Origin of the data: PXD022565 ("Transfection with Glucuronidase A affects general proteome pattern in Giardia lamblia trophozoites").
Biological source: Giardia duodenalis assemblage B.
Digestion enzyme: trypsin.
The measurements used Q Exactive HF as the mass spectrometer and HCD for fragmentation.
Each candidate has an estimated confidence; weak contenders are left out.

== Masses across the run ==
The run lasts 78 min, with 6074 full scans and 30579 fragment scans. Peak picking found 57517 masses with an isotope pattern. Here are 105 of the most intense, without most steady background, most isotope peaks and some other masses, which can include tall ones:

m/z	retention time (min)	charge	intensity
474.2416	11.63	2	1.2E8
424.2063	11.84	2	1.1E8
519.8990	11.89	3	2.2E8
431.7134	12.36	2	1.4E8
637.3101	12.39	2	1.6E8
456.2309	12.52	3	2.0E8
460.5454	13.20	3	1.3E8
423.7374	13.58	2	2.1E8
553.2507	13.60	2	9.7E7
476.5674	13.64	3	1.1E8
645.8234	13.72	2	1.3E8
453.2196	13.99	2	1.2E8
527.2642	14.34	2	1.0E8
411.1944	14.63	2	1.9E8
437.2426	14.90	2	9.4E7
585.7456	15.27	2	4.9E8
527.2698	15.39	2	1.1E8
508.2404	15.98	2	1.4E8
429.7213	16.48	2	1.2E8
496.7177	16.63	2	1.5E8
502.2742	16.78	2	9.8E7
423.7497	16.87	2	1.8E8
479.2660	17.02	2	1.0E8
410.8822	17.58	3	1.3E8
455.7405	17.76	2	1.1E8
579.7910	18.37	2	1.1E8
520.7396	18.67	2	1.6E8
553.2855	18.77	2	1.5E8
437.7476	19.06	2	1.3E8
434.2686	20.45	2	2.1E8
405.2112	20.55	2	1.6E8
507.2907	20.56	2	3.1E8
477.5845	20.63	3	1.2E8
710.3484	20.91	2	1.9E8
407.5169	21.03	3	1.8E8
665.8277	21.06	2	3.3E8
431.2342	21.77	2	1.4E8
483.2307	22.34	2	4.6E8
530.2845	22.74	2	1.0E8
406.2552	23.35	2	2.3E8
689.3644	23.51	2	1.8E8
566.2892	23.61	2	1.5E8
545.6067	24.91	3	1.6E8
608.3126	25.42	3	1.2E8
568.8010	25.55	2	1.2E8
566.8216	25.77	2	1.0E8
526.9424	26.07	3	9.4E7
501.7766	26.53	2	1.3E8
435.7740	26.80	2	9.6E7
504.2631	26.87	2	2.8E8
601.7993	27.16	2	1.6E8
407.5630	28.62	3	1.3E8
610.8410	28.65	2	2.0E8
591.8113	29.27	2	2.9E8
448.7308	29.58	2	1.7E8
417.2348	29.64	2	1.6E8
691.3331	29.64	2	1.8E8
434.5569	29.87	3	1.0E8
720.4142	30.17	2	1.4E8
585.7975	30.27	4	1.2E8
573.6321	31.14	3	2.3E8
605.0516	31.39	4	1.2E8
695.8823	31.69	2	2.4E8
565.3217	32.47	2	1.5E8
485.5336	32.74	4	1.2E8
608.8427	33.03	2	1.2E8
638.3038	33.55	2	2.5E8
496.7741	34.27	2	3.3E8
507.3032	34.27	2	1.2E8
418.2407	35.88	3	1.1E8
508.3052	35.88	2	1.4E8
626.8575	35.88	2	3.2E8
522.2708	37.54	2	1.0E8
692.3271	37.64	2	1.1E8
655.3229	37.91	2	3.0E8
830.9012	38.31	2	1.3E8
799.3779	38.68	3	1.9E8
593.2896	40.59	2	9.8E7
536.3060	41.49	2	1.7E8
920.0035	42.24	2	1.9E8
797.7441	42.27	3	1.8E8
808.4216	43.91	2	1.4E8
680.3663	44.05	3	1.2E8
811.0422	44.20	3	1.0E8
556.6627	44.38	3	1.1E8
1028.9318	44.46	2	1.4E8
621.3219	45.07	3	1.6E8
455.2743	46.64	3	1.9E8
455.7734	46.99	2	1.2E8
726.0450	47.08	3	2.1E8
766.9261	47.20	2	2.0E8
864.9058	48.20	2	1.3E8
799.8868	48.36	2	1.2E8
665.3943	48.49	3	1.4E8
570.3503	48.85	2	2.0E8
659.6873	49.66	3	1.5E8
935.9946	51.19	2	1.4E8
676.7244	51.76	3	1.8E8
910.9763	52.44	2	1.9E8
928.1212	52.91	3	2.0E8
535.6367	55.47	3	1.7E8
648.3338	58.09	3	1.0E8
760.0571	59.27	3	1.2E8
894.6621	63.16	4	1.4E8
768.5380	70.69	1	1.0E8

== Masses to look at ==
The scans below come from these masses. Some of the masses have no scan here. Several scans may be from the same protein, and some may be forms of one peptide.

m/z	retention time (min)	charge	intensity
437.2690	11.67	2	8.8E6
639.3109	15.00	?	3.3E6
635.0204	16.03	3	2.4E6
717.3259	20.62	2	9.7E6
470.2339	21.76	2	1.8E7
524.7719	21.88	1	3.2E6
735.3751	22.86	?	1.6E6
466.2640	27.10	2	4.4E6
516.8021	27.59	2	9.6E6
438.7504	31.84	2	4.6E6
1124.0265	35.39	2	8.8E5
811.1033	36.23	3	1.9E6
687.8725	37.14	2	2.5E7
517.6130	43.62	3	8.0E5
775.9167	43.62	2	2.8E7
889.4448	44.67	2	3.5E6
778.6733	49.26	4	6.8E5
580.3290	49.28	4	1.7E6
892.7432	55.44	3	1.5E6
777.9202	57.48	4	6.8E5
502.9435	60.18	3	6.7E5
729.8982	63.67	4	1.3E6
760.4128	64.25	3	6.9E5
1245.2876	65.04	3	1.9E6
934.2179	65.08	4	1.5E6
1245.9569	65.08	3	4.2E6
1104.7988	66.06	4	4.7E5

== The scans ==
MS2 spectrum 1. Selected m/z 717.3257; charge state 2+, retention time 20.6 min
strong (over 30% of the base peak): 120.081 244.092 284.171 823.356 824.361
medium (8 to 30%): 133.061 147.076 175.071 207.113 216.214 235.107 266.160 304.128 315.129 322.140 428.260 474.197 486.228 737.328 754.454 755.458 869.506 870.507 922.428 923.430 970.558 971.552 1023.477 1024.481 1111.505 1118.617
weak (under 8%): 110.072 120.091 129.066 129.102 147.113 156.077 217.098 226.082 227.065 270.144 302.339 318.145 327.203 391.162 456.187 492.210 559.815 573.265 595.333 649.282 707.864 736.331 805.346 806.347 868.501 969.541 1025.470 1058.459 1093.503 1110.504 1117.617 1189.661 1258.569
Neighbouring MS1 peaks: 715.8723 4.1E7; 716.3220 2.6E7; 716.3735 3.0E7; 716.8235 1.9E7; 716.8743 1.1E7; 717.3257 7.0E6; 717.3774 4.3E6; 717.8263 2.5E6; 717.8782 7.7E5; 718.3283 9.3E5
Peak annotations: no assignments
Peptide call: no peptide assigned
Seems to contain ions of: SSFSTVSSYSDHK, 2+, precursor 716.32. Ions: y1 147.113, b2 175.071, y2 284.171, b3 322.140, y4 486.228, y6 736.331, y7 823.356, y8 922.428, y9 1023.477, y10 1110.504

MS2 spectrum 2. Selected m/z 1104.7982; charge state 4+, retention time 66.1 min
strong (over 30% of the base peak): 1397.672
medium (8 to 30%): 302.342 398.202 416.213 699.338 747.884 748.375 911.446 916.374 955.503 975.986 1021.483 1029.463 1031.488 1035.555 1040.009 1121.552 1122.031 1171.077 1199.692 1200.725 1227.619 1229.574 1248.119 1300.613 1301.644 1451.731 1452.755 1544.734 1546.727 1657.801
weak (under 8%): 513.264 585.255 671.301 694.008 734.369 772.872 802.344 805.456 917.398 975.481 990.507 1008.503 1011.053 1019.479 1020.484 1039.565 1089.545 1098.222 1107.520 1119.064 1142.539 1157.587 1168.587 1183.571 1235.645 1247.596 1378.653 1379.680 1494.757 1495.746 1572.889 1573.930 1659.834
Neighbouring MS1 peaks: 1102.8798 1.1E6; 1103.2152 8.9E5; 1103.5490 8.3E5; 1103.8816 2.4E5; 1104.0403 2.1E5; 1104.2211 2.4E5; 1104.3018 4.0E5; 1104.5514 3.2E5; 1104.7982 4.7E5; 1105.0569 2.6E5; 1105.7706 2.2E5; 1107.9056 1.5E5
Peak annotations:
mz,ion
671.301,y5
802.344,y6
916.374,y7
1029.463,y8
1142.539,y9
1229.574,y10
1300.613,y11
1397.672,y12
699.338,y12(2+)
1544.734,y13
772.872,y13(2+)
1657.801,y14
416.213,b4
513.264,b5
955.503,b19(2+)
1119.064,b22(2+)
1247.596,b24(2+)
1378.653,b26(2+)
1379.680,y12-H2O
398.202,b4-H2O
911.446,b18-NH3(2+)
Peptide call: SVTQPPPSINQPSLHPSAAPTEQEYVIFPASIINMYMAMR isolated at M+3
Posterior probability: 0.70
Runners-up: SVTQPPPSIN(+0.98)QPSLHPSAAPTEQEYVIFPASIINMYMAMR isolated at M+2 - 0.10; SVTQPPPSINQPSLHPSAAPTEQ(+0.98)EYVIFPASIINMYMAMR isolated at M+2 - 0.10

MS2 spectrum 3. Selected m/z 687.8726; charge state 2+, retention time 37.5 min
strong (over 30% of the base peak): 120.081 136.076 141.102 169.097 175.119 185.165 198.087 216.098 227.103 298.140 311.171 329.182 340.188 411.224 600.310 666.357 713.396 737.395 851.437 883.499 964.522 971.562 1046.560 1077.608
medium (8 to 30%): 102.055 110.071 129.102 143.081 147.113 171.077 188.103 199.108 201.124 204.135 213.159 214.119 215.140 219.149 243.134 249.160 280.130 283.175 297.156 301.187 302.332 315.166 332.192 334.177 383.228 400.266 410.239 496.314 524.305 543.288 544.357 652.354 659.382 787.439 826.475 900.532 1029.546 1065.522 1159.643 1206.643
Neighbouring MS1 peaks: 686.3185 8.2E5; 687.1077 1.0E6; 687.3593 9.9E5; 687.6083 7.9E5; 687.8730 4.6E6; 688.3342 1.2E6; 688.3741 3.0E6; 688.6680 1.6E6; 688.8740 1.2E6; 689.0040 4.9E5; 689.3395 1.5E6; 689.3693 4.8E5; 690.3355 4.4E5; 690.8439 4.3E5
Peak annotations:
mz,ion
147.113,y1
204.135,y2
332.192,y4
543.288,y6
600.310,y7
713.396,y8
826.475,y9
883.499,y10
1046.560,y11
1159.643,y12
216.098,b2
329.182,b3
129.102,y1-H2O
315.166,y4-NH3
1029.546,y11-NH3
198.087,b2-H2O
311.171,b3-H2O
188.103,a2
301.187,a3
334.177,internal IYG
136.076,immonium Y
Peptide call: NTIYGLLGPNGAGK
Posterior probability: 0.99
Runners-up: -
Probable second peptide in the scan: APELLNAGGTLYR, 2+, precursor 687.87. Ions: b2 169.097, y1 175.119, b3 298.140, b4 411.224, b5 524.305, y6 666.357, y7 737.395, y8 851.437, y9 964.522, y10 1077.608, y11 1206.643

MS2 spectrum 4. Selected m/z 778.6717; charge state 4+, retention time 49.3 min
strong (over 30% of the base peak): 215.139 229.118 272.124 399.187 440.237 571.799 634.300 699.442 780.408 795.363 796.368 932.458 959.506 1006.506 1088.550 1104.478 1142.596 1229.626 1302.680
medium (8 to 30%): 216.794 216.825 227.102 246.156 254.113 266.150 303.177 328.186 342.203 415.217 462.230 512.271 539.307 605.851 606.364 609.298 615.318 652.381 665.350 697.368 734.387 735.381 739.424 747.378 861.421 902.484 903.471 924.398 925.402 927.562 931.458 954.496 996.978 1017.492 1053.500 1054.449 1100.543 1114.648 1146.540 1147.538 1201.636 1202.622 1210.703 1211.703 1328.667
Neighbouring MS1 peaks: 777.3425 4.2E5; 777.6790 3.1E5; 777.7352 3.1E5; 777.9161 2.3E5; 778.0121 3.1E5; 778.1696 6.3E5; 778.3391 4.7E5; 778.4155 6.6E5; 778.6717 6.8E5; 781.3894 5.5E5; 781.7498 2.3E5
Peak annotations:
mz,ion
303.177,y2
440.237,y3
539.307,y4
739.424,y6
902.484,y7
959.506,y8
1088.550,y9
1201.636,y10
1302.680,y11
272.124,b3-H2O
Peptide call: STTLSVLTGTLKPTSGYVTIEGYSIVHQR isolated at M+3
Posterior probability: 0.90
Runners-up: -

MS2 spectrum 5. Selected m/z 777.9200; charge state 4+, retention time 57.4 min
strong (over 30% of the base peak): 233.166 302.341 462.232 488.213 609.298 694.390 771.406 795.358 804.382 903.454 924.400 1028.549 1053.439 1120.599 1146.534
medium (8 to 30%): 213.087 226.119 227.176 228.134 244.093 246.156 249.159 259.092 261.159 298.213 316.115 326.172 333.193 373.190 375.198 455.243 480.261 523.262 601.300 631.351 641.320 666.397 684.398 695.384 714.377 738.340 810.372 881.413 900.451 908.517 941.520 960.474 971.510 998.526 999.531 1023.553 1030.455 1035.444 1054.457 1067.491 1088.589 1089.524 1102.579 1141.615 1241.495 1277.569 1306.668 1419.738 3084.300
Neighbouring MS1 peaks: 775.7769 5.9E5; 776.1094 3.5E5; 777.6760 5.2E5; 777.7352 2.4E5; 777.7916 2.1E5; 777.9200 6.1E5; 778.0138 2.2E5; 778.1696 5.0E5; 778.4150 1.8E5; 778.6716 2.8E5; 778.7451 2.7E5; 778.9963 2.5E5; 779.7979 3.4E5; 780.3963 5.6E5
Peak annotations:
mz,ion
694.390,y6
908.517,y8
1023.553,y9
1120.599,y10
1306.668,y11
1419.738,y12
684.398,b6
1088.589,b10
1102.579,y10-H2O
666.397,b6-H2O
Peptide call: QKVSQLIGYAPQFDILWPDLTPAEHIK isolated at M+1
Posterior probability: 0.90
Runners-up: -

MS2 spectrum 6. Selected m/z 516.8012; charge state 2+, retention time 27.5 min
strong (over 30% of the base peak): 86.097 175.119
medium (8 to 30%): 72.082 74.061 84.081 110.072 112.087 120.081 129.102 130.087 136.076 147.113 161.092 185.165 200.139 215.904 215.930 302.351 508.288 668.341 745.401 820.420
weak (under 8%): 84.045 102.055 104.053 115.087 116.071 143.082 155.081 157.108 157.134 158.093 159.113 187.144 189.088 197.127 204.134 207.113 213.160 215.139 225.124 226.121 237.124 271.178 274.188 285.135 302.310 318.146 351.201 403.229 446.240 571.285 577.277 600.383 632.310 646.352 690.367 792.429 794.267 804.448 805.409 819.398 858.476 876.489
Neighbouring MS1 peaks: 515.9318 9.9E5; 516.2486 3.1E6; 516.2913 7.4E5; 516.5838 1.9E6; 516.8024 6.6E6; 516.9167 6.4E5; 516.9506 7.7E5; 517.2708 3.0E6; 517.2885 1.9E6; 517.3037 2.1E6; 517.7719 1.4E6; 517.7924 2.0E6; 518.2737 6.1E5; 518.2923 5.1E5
Peak annotations:
mz,ion
175.119,y1
600.383,y6
876.489,y8
632.310,b6
745.401,b7
858.476,b8
157.108,y1-H2O
158.093,y1-NH3
271.178,y2-NH3
508.288,p-NH3(2+)
84.045,immonium E-H2O
86.097,immonium L/I
102.055,immonium E
112.087,immonium R-NH3
120.081,immonium F
Peptide call: RFEGAALLR
Posterior probability: 0.99
Runners-up: -

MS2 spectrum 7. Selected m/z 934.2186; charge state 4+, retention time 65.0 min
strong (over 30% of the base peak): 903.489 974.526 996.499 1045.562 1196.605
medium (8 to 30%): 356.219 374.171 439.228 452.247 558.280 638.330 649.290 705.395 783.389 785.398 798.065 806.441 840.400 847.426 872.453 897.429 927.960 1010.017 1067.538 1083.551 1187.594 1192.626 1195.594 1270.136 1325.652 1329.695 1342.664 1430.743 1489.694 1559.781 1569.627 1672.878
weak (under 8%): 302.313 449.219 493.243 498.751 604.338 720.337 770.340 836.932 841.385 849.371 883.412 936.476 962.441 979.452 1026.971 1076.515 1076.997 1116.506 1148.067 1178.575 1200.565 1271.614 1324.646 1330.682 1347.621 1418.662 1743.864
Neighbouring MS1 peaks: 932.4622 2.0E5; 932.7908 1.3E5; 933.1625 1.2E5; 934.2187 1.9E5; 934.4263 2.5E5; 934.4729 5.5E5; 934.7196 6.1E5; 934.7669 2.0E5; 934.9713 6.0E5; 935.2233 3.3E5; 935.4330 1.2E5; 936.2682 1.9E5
Peak annotations:
mz,ion
604.338,y5
705.395,y6
806.441,y7
903.489,y8
452.247,y8(2+)
974.526,y9
1045.562,y10
1192.626,y11
1329.695,y12
1430.743,y13
1559.781,y14
1672.878,y15
836.932,y15(2+)
872.453,y16(2+)
936.476,y17(2+)
1010.017,y18(2+)
1083.551,y19(2+)
1148.067,y20(2+)
1196.605,y21(2+)
798.065,y21(3+)
1270.136,y22(2+)
356.219,b3
558.280,b5
783.389,b7
840.400,b8
897.429,b9
996.499,b10
1067.538,b11
1195.594,b12
1342.664,b13
1271.614,b23(2+)
927.960,y17-NH3(2+)
1187.594,y21-H2O(2+)
1178.575,b12-NH3
1324.646,b13-H2O
1325.652,b13-NH3
374.171,internal FPE
439.228,internal PQGGV
720.337,internal PEFFQA
Peptide call: ILESDPQGGVAQFPEFFQALETHFAAPTTTSQLR
Posterior probability: 0.99
Runners-up: -

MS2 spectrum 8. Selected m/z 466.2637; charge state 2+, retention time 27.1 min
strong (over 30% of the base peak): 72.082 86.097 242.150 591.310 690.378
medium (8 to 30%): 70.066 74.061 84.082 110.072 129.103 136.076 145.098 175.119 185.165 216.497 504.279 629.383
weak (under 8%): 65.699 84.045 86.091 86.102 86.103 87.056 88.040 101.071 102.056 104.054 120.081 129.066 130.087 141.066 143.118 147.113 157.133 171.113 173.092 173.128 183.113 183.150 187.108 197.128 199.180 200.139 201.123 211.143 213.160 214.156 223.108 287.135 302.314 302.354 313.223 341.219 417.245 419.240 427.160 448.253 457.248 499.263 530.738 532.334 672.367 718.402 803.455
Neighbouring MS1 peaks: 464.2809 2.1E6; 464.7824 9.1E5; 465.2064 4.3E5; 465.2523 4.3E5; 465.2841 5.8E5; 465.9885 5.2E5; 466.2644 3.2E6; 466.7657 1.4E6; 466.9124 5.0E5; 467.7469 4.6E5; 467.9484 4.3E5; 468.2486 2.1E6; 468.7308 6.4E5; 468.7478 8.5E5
Peak annotations:
mz,ion
175.119,y1
417.245,y3
504.279,y4
591.310,y5
690.378,y6
803.455,y7
129.066,b2
242.150,b3
341.219,b4
287.135,y2-NH3
672.367,y6-H2O
101.071,a2
214.156,a3
313.223,a4
143.118,internal GL-CO
171.113,internal GL
173.128,internal SL-CO
183.113,internal SL-H2O
185.165,internal LV-CO
187.108,internal VS
201.123,internal SL
213.160,internal LV
72.082,immonium V
84.045,immonium E-H2O
86.097,immonium L/I
102.056,immonium E
Peptide call: AGLVSSLER
Posterior probability: 0.99
Runners-up: -

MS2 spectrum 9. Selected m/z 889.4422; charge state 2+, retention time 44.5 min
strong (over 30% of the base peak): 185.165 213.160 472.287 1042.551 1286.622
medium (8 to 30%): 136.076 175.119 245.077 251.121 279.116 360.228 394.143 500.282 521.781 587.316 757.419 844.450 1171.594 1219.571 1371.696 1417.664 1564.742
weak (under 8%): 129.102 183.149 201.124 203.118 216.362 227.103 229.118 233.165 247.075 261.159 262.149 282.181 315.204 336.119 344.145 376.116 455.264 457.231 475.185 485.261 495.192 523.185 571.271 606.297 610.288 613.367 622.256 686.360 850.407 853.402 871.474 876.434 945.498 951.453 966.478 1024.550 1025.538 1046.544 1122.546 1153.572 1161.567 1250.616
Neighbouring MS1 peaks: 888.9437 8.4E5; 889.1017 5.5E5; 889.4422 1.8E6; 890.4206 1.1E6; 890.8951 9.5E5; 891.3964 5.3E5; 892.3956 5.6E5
Peak annotations:
mz,ion
175.119,y1
262.149,y2
472.287,y4
587.316,y5
757.419,y7
844.450,y8
945.498,y9
1042.551,y10
521.781,y10(2+)
1171.594,y11
1286.622,y12
1417.664,y13
1564.742,y14
213.160,b2
360.228,b3
606.297,b5
455.264,y4-NH3
1024.550,y10-H2O
185.165,a2
201.124,internal IS
227.103,internal EP
229.118,internal LD
233.165,internal IF-CO
245.077,internal DE
247.075,internal MD
251.121,internal FM-CO
261.159,internal IF
279.116,internal FM
376.116,internal MDE
394.143,internal FMD
523.185,internal FMDE
571.271,internal PTSGLD
Peptide call: VIFMDEPTSGLDPISR isolated at M+1
Posterior probability: 0.99
Runners-up: -

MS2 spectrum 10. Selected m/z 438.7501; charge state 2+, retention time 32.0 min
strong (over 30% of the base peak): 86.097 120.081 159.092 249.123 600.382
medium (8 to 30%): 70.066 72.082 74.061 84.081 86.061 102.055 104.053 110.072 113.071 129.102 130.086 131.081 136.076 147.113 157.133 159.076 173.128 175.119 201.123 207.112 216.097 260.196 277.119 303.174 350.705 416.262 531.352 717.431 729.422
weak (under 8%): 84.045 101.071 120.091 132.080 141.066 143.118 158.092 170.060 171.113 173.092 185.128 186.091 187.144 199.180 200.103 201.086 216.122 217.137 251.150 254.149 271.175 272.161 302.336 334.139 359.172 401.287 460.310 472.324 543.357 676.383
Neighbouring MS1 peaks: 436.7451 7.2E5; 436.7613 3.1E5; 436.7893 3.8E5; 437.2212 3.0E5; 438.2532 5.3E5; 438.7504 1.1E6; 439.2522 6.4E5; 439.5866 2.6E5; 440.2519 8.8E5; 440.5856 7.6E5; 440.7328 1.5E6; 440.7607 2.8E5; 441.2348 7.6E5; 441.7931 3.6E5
Peak annotations:
mz,ion
175.119,y1
401.287,y3
472.324,y4
543.357,y5
600.382,y6
729.422,y7
277.119,b2
334.139,b3
158.092,y1-NH3
271.175,y2-NH3
249.123,a2
157.133,internal AL-CO
185.128,internal AL
200.103,internal GAA
84.045,immonium E-H2O
86.097,immonium L/I
102.055,immonium E
120.081,immonium F
Peptide call: FEGAALLR
Posterior probability: 0.99
Runners-up: -

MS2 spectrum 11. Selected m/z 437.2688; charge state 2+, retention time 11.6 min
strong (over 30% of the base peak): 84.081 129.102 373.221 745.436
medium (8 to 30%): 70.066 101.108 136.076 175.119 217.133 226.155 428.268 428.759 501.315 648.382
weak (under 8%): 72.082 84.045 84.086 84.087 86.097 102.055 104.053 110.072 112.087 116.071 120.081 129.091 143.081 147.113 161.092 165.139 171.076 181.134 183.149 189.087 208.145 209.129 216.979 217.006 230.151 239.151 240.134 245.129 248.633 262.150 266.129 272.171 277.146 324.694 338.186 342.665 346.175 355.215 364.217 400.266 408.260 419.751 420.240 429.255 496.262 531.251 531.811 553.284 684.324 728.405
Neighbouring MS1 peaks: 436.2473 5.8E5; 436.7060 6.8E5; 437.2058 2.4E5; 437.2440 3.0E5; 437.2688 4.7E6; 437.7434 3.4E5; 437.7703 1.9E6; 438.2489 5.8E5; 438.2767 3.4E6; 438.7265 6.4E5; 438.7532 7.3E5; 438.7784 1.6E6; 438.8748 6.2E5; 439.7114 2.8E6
Peak annotations:
mz,ion
175.119,y1
272.171,y2
400.266,y3
501.315,y4
648.382,y5
324.694,y5(2+)
745.436,y6
226.155,b2
373.221,b3
728.405,y6-NH3
364.217,y6-H2O(2+)
208.145,b2-H2O
209.129,b2-NH3
355.215,b3-H2O
101.108,a1
428.268,p-H2O(2+)
428.759,p-NH3(2+)
217.133,internal PF-CO
230.151,internal TK
245.129,internal PF
346.175,internal PFT
70.066,immonium P
84.081,immonium K-NH3
112.087,immonium R-NH3
120.081,immonium F
Peptide call: KPFTKPR
Posterior probability: 0.99
Runners-up: -

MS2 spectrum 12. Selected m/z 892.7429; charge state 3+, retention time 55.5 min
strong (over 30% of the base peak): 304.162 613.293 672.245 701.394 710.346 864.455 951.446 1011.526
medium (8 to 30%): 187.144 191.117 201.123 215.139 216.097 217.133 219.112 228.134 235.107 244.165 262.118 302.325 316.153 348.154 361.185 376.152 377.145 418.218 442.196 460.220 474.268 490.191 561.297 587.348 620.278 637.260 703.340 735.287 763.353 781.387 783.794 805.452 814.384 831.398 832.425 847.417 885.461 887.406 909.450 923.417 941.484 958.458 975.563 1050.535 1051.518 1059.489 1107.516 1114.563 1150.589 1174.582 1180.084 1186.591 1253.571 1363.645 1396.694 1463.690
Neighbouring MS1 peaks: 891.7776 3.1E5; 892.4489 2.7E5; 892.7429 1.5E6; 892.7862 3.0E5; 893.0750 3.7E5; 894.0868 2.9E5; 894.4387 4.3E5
Peak annotations:
mz,ion
361.185,y3
474.268,y4
587.348,y5
701.394,y6
864.455,y7
1011.526,y8
1174.582,y9
923.417,y16(2+)
219.112,b2
703.340,b7
831.398,b8
191.117,a2
Peptide call: AFADGQLQPASADDDYFYNLLADR
Posterior probability: 0.90
Runners-up: -

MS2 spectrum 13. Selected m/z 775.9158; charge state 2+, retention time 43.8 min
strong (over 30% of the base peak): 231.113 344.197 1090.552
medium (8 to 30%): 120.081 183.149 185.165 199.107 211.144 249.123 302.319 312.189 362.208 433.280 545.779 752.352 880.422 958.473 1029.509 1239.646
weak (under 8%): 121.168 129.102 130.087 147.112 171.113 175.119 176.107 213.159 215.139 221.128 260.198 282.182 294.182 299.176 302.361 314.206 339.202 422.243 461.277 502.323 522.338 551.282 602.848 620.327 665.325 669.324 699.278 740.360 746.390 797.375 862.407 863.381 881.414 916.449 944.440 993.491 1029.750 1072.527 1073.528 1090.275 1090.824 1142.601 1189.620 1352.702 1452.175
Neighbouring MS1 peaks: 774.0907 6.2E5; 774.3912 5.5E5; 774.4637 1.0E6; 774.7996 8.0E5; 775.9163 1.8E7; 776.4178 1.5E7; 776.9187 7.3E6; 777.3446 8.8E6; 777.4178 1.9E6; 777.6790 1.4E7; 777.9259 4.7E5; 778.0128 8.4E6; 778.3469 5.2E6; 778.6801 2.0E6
Peak annotations:
mz,ion
147.112,y1
294.182,y2
422.243,y4
551.282,y5
665.325,y6
752.352,y7
880.422,y8
993.491,y9
1090.552,y10
545.779,y10(2+)
1189.620,y11
249.123,b2
362.208,b3
461.277,b4
129.102,y1-H2O
130.087,y1-NH3
862.407,y8-H2O
863.381,y8-NH3
1073.528,y10-NH3
231.113,b2-H2O
344.197,b3-H2O
1239.646,b12-H2O
221.128,a2
433.280,a4
183.149,internal PI-CO
185.165,internal LV-CO
211.144,internal PI
213.159,internal LV
215.139,internal TL
314.206,internal TLV
339.202,internal PIQ
669.324,internal PIQSNE
120.081,immonium F
Peptide call: FTLVPIQSNEAGFK
Posterior probability: 0.99
Runners-up: -
Probable second peptide in the scan: TPLPLAPDEDLELK, 2+, precursor 775.92. Ions: b2 199.107, y2 260.198, b3 312.189, y4 502.323, y6 746.390, y8 958.473, y9 1029.509, y10 1142.601

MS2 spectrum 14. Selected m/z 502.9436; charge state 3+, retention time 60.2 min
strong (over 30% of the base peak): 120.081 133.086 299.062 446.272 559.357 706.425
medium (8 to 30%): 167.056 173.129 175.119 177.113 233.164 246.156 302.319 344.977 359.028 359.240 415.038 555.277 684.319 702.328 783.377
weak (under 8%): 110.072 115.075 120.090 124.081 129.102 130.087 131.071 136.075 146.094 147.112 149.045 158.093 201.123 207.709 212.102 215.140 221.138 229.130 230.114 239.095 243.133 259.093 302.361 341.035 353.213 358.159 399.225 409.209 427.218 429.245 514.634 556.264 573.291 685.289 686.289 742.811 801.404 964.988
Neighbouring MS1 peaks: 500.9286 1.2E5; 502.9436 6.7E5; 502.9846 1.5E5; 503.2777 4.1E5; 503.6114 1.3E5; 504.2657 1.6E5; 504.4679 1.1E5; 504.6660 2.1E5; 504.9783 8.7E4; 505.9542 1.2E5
Peak annotations:
mz,ion
175.119,y1
246.156,y2
359.240,y3
446.272,y4
559.357,y5
706.425,y6
230.114,b2
573.291,b5
702.328,b6
801.404,b7
158.093,y1-NH3
229.130,y2-NH3
429.245,y4-NH3
212.102,b2-H2O
427.218,b4-NH3
555.277,b5-H2O
556.264,b5-NH3
684.319,b6-H2O
173.129,internal LS-CO
201.123,internal LS
215.140,internal TL
243.133,internal LE
259.093,internal EE
358.159,internal EEV
120.081,immonium F
Peptide call: QTTLEEVFLSIAR
Posterior probability: 0.99
Runners-up: -

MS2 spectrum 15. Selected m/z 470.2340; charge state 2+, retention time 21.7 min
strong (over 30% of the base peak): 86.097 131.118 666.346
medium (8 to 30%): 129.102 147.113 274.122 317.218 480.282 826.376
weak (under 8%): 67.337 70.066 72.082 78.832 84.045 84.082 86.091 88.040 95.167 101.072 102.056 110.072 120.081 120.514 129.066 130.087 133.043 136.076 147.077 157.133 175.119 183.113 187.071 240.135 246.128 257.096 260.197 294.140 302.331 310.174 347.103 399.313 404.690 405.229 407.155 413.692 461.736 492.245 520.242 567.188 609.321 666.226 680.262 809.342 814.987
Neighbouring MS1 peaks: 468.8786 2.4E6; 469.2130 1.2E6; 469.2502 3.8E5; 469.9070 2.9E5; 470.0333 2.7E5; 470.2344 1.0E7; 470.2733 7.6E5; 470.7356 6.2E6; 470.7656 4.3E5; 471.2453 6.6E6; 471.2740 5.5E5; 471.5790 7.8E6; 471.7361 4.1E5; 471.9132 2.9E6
Peak annotations:
mz,ion
147.113,y1
260.197,y2
317.218,y3
480.282,y4
609.321,y5
666.346,y6
826.376,y7
413.692,y7(2+)
274.122,b2
129.102,y1-H2O
130.087,y1-NH3
809.342,y7-NH3
404.690,y7-H2O(2+)
246.128,a2
187.071,internal GE
347.103,internal C(+57.02)GE
407.155,internal GEYG
84.045,immonium E-H2O
84.082,immonium K-NH3
86.097,immonium L/I
102.056,immonium E
133.043,immonium C(cam)
136.076,immonium Y
Peptide call: LC(+57.02)GEYGLK
Posterior probability: 0.99
Runners-up: -

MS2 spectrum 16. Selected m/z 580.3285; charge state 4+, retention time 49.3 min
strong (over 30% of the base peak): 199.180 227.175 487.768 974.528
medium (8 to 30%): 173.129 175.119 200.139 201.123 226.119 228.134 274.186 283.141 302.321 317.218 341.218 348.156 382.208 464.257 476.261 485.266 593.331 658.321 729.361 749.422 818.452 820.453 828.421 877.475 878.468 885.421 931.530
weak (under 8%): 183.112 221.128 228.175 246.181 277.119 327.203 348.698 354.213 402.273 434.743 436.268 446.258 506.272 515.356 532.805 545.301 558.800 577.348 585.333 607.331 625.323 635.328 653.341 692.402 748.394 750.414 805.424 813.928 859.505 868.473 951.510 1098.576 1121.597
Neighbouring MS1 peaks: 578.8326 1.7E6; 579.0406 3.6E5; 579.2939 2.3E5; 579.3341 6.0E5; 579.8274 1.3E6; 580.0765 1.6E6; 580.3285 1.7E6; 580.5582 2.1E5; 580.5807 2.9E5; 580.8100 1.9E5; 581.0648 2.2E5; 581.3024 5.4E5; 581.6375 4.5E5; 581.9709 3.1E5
Peak annotations:
mz,ion
246.181,y2
317.218,y3
446.258,y4
593.331,y5
692.402,y6
749.422,y7
820.453,y8
877.475,y9
974.528,y10
487.768,y10(2+)
1121.597,y11
813.928,y16(2+)
227.175,b2
805.424,y16-NH3(2+)
199.180,a2
200.139,internal LN-CO
226.119,internal PGA
228.134,internal LN
277.119,internal FE
283.141,internal PGAG
327.203,internal LNV
341.218,internal LLN
348.156,internal FEA
382.208,internal PGAGV
464.257,internal LNVH
506.272,internal PLGHT
653.341,internal PLGHTF
228.175,b2 13C
Peptide call: LLLNVHPLGHTFPGAGVFEAVK isolated at M+2
Posterior probability: 0.98
Runners-up: -

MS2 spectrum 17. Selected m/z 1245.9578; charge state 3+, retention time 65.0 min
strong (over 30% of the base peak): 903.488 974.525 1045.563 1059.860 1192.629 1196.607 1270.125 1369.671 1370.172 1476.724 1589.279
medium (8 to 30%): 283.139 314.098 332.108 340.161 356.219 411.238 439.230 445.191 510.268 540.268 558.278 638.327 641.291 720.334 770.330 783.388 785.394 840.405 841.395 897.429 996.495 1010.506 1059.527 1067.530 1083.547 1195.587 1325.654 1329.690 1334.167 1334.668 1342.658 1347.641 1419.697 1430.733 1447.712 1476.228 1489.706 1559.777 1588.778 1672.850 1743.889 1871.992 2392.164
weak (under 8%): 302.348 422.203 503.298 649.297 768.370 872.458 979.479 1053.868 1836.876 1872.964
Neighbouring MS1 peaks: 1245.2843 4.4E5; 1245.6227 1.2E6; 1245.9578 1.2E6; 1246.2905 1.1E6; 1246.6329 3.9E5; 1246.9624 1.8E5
Peak annotations:
mz,ion
503.298,y4
903.488,y8
974.525,y9
1045.563,y10
1192.629,y11
1329.690,y12
1430.733,y13
1559.777,y14
1672.850,y15
1743.889,y16
872.458,y16(2+)
1871.992,y17
1083.547,y19(2+)
2392.164,y21
1196.607,y21(2+)
1270.125,y22(2+)
1334.167,y23(2+)
1369.671,y24(2+)
1447.712,y26(2+)
1476.228,y27(2+)
1588.778,y29(2+)
356.219,b3
558.278,b5
783.388,b7
840.405,b8
897.429,b9
996.495,b10
1067.530,b11
1195.587,b12
1342.658,b13
540.268,b5-H2O
979.479,b10-NH3
1325.654,b13-NH3
283.139,internal PQG
314.098,internal ESD-H2O
332.108,internal ESD
340.161,internal PQGG
439.230,internal PQGGV
445.191,internal LESD
510.268,internal PQGGVA
649.297,internal PEFFQ
720.334,internal PEFFQA
1334.668,y23(2+) 13C
1370.172,y24(2+) 13C
1476.724,y27(2+) 13C
1589.279,y29(2+) 13C
Peptide call: ILESDPQGGVAQFPEFFQALETHFAAPTTTSQLR isolated at M+2
Posterior probability: 0.99
Runners-up: -

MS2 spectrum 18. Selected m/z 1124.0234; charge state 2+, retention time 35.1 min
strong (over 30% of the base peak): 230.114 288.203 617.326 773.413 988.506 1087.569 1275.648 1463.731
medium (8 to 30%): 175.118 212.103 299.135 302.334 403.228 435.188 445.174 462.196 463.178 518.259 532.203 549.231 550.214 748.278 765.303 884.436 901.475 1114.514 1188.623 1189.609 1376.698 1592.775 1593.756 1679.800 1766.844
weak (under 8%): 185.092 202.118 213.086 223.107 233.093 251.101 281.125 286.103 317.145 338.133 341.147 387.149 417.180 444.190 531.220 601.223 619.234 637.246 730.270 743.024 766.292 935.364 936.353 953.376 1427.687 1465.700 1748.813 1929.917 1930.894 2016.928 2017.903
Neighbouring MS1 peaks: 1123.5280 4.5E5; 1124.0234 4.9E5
Peak annotations:
mz,ion
175.118,y1
288.203,y2
403.228,y3
518.259,y4
617.326,y5
773.413,y7
901.475,y8
988.506,y9
1087.569,y10
1188.623,y11
1275.648,y12
1376.698,y13
1463.731,y14
1592.775,y15
1679.800,y16
1766.844,y17
1929.917,y18
2016.928,y19
230.114,b2
317.145,b3
884.436,y8-NH3
1748.813,y17-H2O
212.103,b2-H2O
213.086,b2-NH3
299.135,b3-H2O
462.196,b4-H2O
463.178,b4-NH3
549.231,b5-H2O
550.214,b5-NH3
637.246,b6-NH3
765.303,b7-H2O
766.292,b7-NH3
953.376,b9-H2O
202.118,a2
1114.514,p-H2O(2+)
223.107,internal SY-CO
233.093,internal SY-H2O
251.101,internal SY
338.133,internal SYS
Peptide call: QTSYSSESTSTVSQGVVDDLR isolated at M+1
Posterior probability: 0.99
Runners-up: -

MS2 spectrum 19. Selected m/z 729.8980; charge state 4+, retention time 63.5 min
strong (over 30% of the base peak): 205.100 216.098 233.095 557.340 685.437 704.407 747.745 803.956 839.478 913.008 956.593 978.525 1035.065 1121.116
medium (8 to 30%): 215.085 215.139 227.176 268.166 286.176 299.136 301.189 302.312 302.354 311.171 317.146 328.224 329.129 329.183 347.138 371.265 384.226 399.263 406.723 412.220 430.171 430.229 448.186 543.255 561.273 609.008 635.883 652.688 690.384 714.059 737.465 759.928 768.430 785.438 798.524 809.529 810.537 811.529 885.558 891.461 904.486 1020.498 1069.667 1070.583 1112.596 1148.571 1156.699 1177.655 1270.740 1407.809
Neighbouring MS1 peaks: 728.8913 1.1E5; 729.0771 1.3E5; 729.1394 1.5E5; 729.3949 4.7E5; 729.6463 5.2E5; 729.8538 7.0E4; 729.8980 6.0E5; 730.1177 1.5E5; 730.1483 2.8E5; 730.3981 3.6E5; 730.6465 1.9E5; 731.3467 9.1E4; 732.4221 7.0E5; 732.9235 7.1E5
Peak annotations:
mz,ion
557.340,y5
685.437,y6
798.524,y7
885.558,y8
956.593,y9
1069.667,y10
1156.699,y11
1270.740,y12
635.883,y12(2+)
1407.809,y13
704.407,y13(2+)
768.430,y14(2+)
803.956,y15(2+)
839.478,y16(2+)
913.008,y17(2+)
609.008,y17(3+)
978.525,y18(2+)
652.688,y18(3+)
1035.065,y19(2+)
690.384,y19(3+)
1070.583,y20(2+)
714.059,y20(3+)
1121.116,y21(2+)
747.745,y21(3+)
1177.655,y22(2+)
785.438,y22(3+)
233.095,b2
347.138,b3
448.186,b4
561.273,b5
759.928,y14-NH3(2+)
904.486,y17-NH3(2+)
1112.596,y21-NH3(2+)
215.085,b2-H2O
329.129,b3-H2O
430.171,b4-H2O
543.255,b5-H2O
205.100,a2
215.139,internal TL
216.098,internal TN
227.176,internal LI
268.166,internal ITA-H2O
286.176,internal ITA
299.136,internal TNT-H2O
311.171,internal NTL-H2O
317.146,internal TNT
328.224,internal TLI
329.183,internal NTL
399.263,internal LITA
430.229,internal TNTL
Peptide call: MTNTLITALMFAAQHNSLASIKPLATR isolated at M+2
Posterior probability: 0.99
Runners-up: -

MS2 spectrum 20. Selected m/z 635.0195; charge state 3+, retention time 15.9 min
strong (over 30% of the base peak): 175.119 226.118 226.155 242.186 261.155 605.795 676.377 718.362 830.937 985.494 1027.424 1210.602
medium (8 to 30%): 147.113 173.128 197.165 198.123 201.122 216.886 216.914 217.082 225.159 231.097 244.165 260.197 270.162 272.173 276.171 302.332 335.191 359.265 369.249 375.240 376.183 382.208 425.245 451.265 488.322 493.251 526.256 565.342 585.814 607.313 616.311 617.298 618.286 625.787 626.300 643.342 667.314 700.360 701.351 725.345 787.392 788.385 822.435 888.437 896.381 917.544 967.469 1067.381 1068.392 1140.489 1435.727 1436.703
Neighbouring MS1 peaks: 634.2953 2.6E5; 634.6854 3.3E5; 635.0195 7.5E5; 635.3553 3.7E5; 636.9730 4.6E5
Peak annotations:
mz,ion
147.113,y1
261.155,y2
376.183,y3
643.342,y6
700.360,y7
787.392,y8
888.437,y9
985.494,y10
493.251,y10(2+)
1210.602,y12
1435.727,y14
718.362,y14(2+)
830.937,y16(2+)
242.186,b2
917.544,b8
225.159,b2-NH3
198.123,internal PQ-CO
226.118,internal PQ
226.155,internal KP
451.265,internal PKPQ
676.377,internal PKPQPQ
Peptide call: LKPKPQPQPTSGPGIDNK isolated at M+1
Posterior probability: 0.99
Runners-up: -

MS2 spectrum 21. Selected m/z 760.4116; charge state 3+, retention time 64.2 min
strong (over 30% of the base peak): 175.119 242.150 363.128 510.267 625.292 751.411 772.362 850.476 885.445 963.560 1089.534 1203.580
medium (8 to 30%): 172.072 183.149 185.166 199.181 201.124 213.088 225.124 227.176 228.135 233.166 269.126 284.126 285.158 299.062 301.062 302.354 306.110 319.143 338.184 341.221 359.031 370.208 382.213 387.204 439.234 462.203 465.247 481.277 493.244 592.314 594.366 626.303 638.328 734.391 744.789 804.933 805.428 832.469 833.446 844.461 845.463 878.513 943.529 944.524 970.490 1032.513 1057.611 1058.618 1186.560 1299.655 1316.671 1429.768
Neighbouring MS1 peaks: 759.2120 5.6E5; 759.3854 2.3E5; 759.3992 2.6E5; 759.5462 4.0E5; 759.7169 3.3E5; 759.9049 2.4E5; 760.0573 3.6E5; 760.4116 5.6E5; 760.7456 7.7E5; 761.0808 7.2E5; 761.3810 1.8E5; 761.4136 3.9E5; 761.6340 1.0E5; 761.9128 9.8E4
Peak annotations:
mz,ion
175.119,y1
338.184,y2
439.234,y3
510.267,y4
625.292,y5
772.362,y6
885.445,y7
1032.513,y8
1089.534,y9
1203.580,y10
1316.671,y11
242.150,b2
370.208,b3
638.328,b6
751.411,b7
850.476,b8
963.560,b9
493.244,y4-NH3
1186.560,y10-NH3
225.124,b2-NH3
734.391,b7-NH3
832.469,b8-H2O
833.446,b8-NH3
172.072,internal NG
199.181,internal LI-CO
227.176,internal LI
228.135,internal IN
269.126,internal PNG
341.221,internal LIN
465.247,internal GFLF
481.277,internal PNGIV
Peptide call: LQQPNGIVLINGFLFDATYR
Posterior probability: 0.99
Runners-up: -

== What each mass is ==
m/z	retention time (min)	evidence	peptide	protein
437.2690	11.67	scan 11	KPFTKPR	SSU ribosomal protein S4P/S9 (A0A132NTH4)
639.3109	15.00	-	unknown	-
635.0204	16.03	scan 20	LKPKPQPQPTSGPGIDNK isolated at M+1	-
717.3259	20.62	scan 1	unknown	-
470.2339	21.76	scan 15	LC(+57.02)GEYGLK	SSU ribosomal protein S4P/S9 (A0A132NTH4)
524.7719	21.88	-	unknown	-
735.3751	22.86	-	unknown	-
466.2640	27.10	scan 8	AGLVSSLER	ATP-binding cassette protein 5/ lipid transporter/ ABCA subfamily protein (A0A132NTM2)
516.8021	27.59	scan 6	RFEGAALLR	SSU ribosomal protein S4P/S9 (A0A132NTH4)
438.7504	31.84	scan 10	FEGAALLR	SSU ribosomal protein S4P/S9 (A0A132NTH4)
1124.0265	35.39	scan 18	QTSYSSESTSTVSQGVVDDLR isolated at M+1	-
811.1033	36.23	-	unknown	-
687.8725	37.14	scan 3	NTIYGLLGPNGAGK	ATP-binding cassette protein 5/ lipid transporter/ ABCA subfamily protein (A0A132NTM2)
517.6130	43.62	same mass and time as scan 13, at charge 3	FTLVPIQSNEAGFK	-
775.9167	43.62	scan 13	FTLVPIQSNEAGFK	-
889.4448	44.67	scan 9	VIFMDEPTSGLDPISR isolated at M+1	ATP-binding cassette protein 5/ lipid transporter/ ABCA subfamily protein (A0A132NTM2)
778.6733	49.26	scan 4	STTLSVLTGTLKPTSGYVTIEGYSIVHQR isolated at M+3	ATP-binding cassette protein 5/ lipid transporter/ ABCA subfamily protein (A0A132NTM2)
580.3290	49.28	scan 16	LLLNVHPLGHTFPGAGVFEAVK isolated at M+2	-
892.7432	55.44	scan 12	AFADGQLQPASADDDYFYNLLADR	-
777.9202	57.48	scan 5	QKVSQLIGYAPQFDILWPDLTPAEHIK isolated at M+1	ATP-binding cassette protein 5/ lipid transporter/ ABCA subfamily protein (A0A132NTM2)
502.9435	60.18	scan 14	QTTLEEVFLSIAR	ATP-binding cassette protein 5/ lipid transporter/ ABCA subfamily protein (A0A132NTM2)
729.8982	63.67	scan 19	MTNTLITALMFAAQHNSLASIKPLATR isolated at M+2	-
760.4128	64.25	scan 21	LQQPNGIVLINGFLFDATYR	-
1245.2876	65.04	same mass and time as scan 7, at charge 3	ILESDPQGGVAQFPEFFQALETHFAAPTTTSQLR	-
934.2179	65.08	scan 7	ILESDPQGGVAQFPEFFQALETHFAAPTTTSQLR	-
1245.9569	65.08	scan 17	ILESDPQGGVAQFPEFFQALETHFAAPTTTSQLR isolated at M+2	-
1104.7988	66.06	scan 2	SVTQPPPSINQPSLHPSAAPTEQEYVIFPASIINMYMAMR isolated at M+3 (uncertain)	-

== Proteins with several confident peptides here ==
- Scans 3, 4, 5, 8, 9 and 14: 6 peptides of ATP-binding cassette protein 5/ lipid transporter/ ABCA subfamily protein (QR46_2628, A0A132NTM2). These scans cover residues 656-725, 752-760, 824-839 and 966-978 of its 991 residues.
- Scans 6, 10, 11 and 15: 4 peptides of SSU ribosomal protein S4P/S9 (QR46_2654, A0A132NTH4). These scans cover residues 19-25, 32-39 and 72-80 of its 190 residues.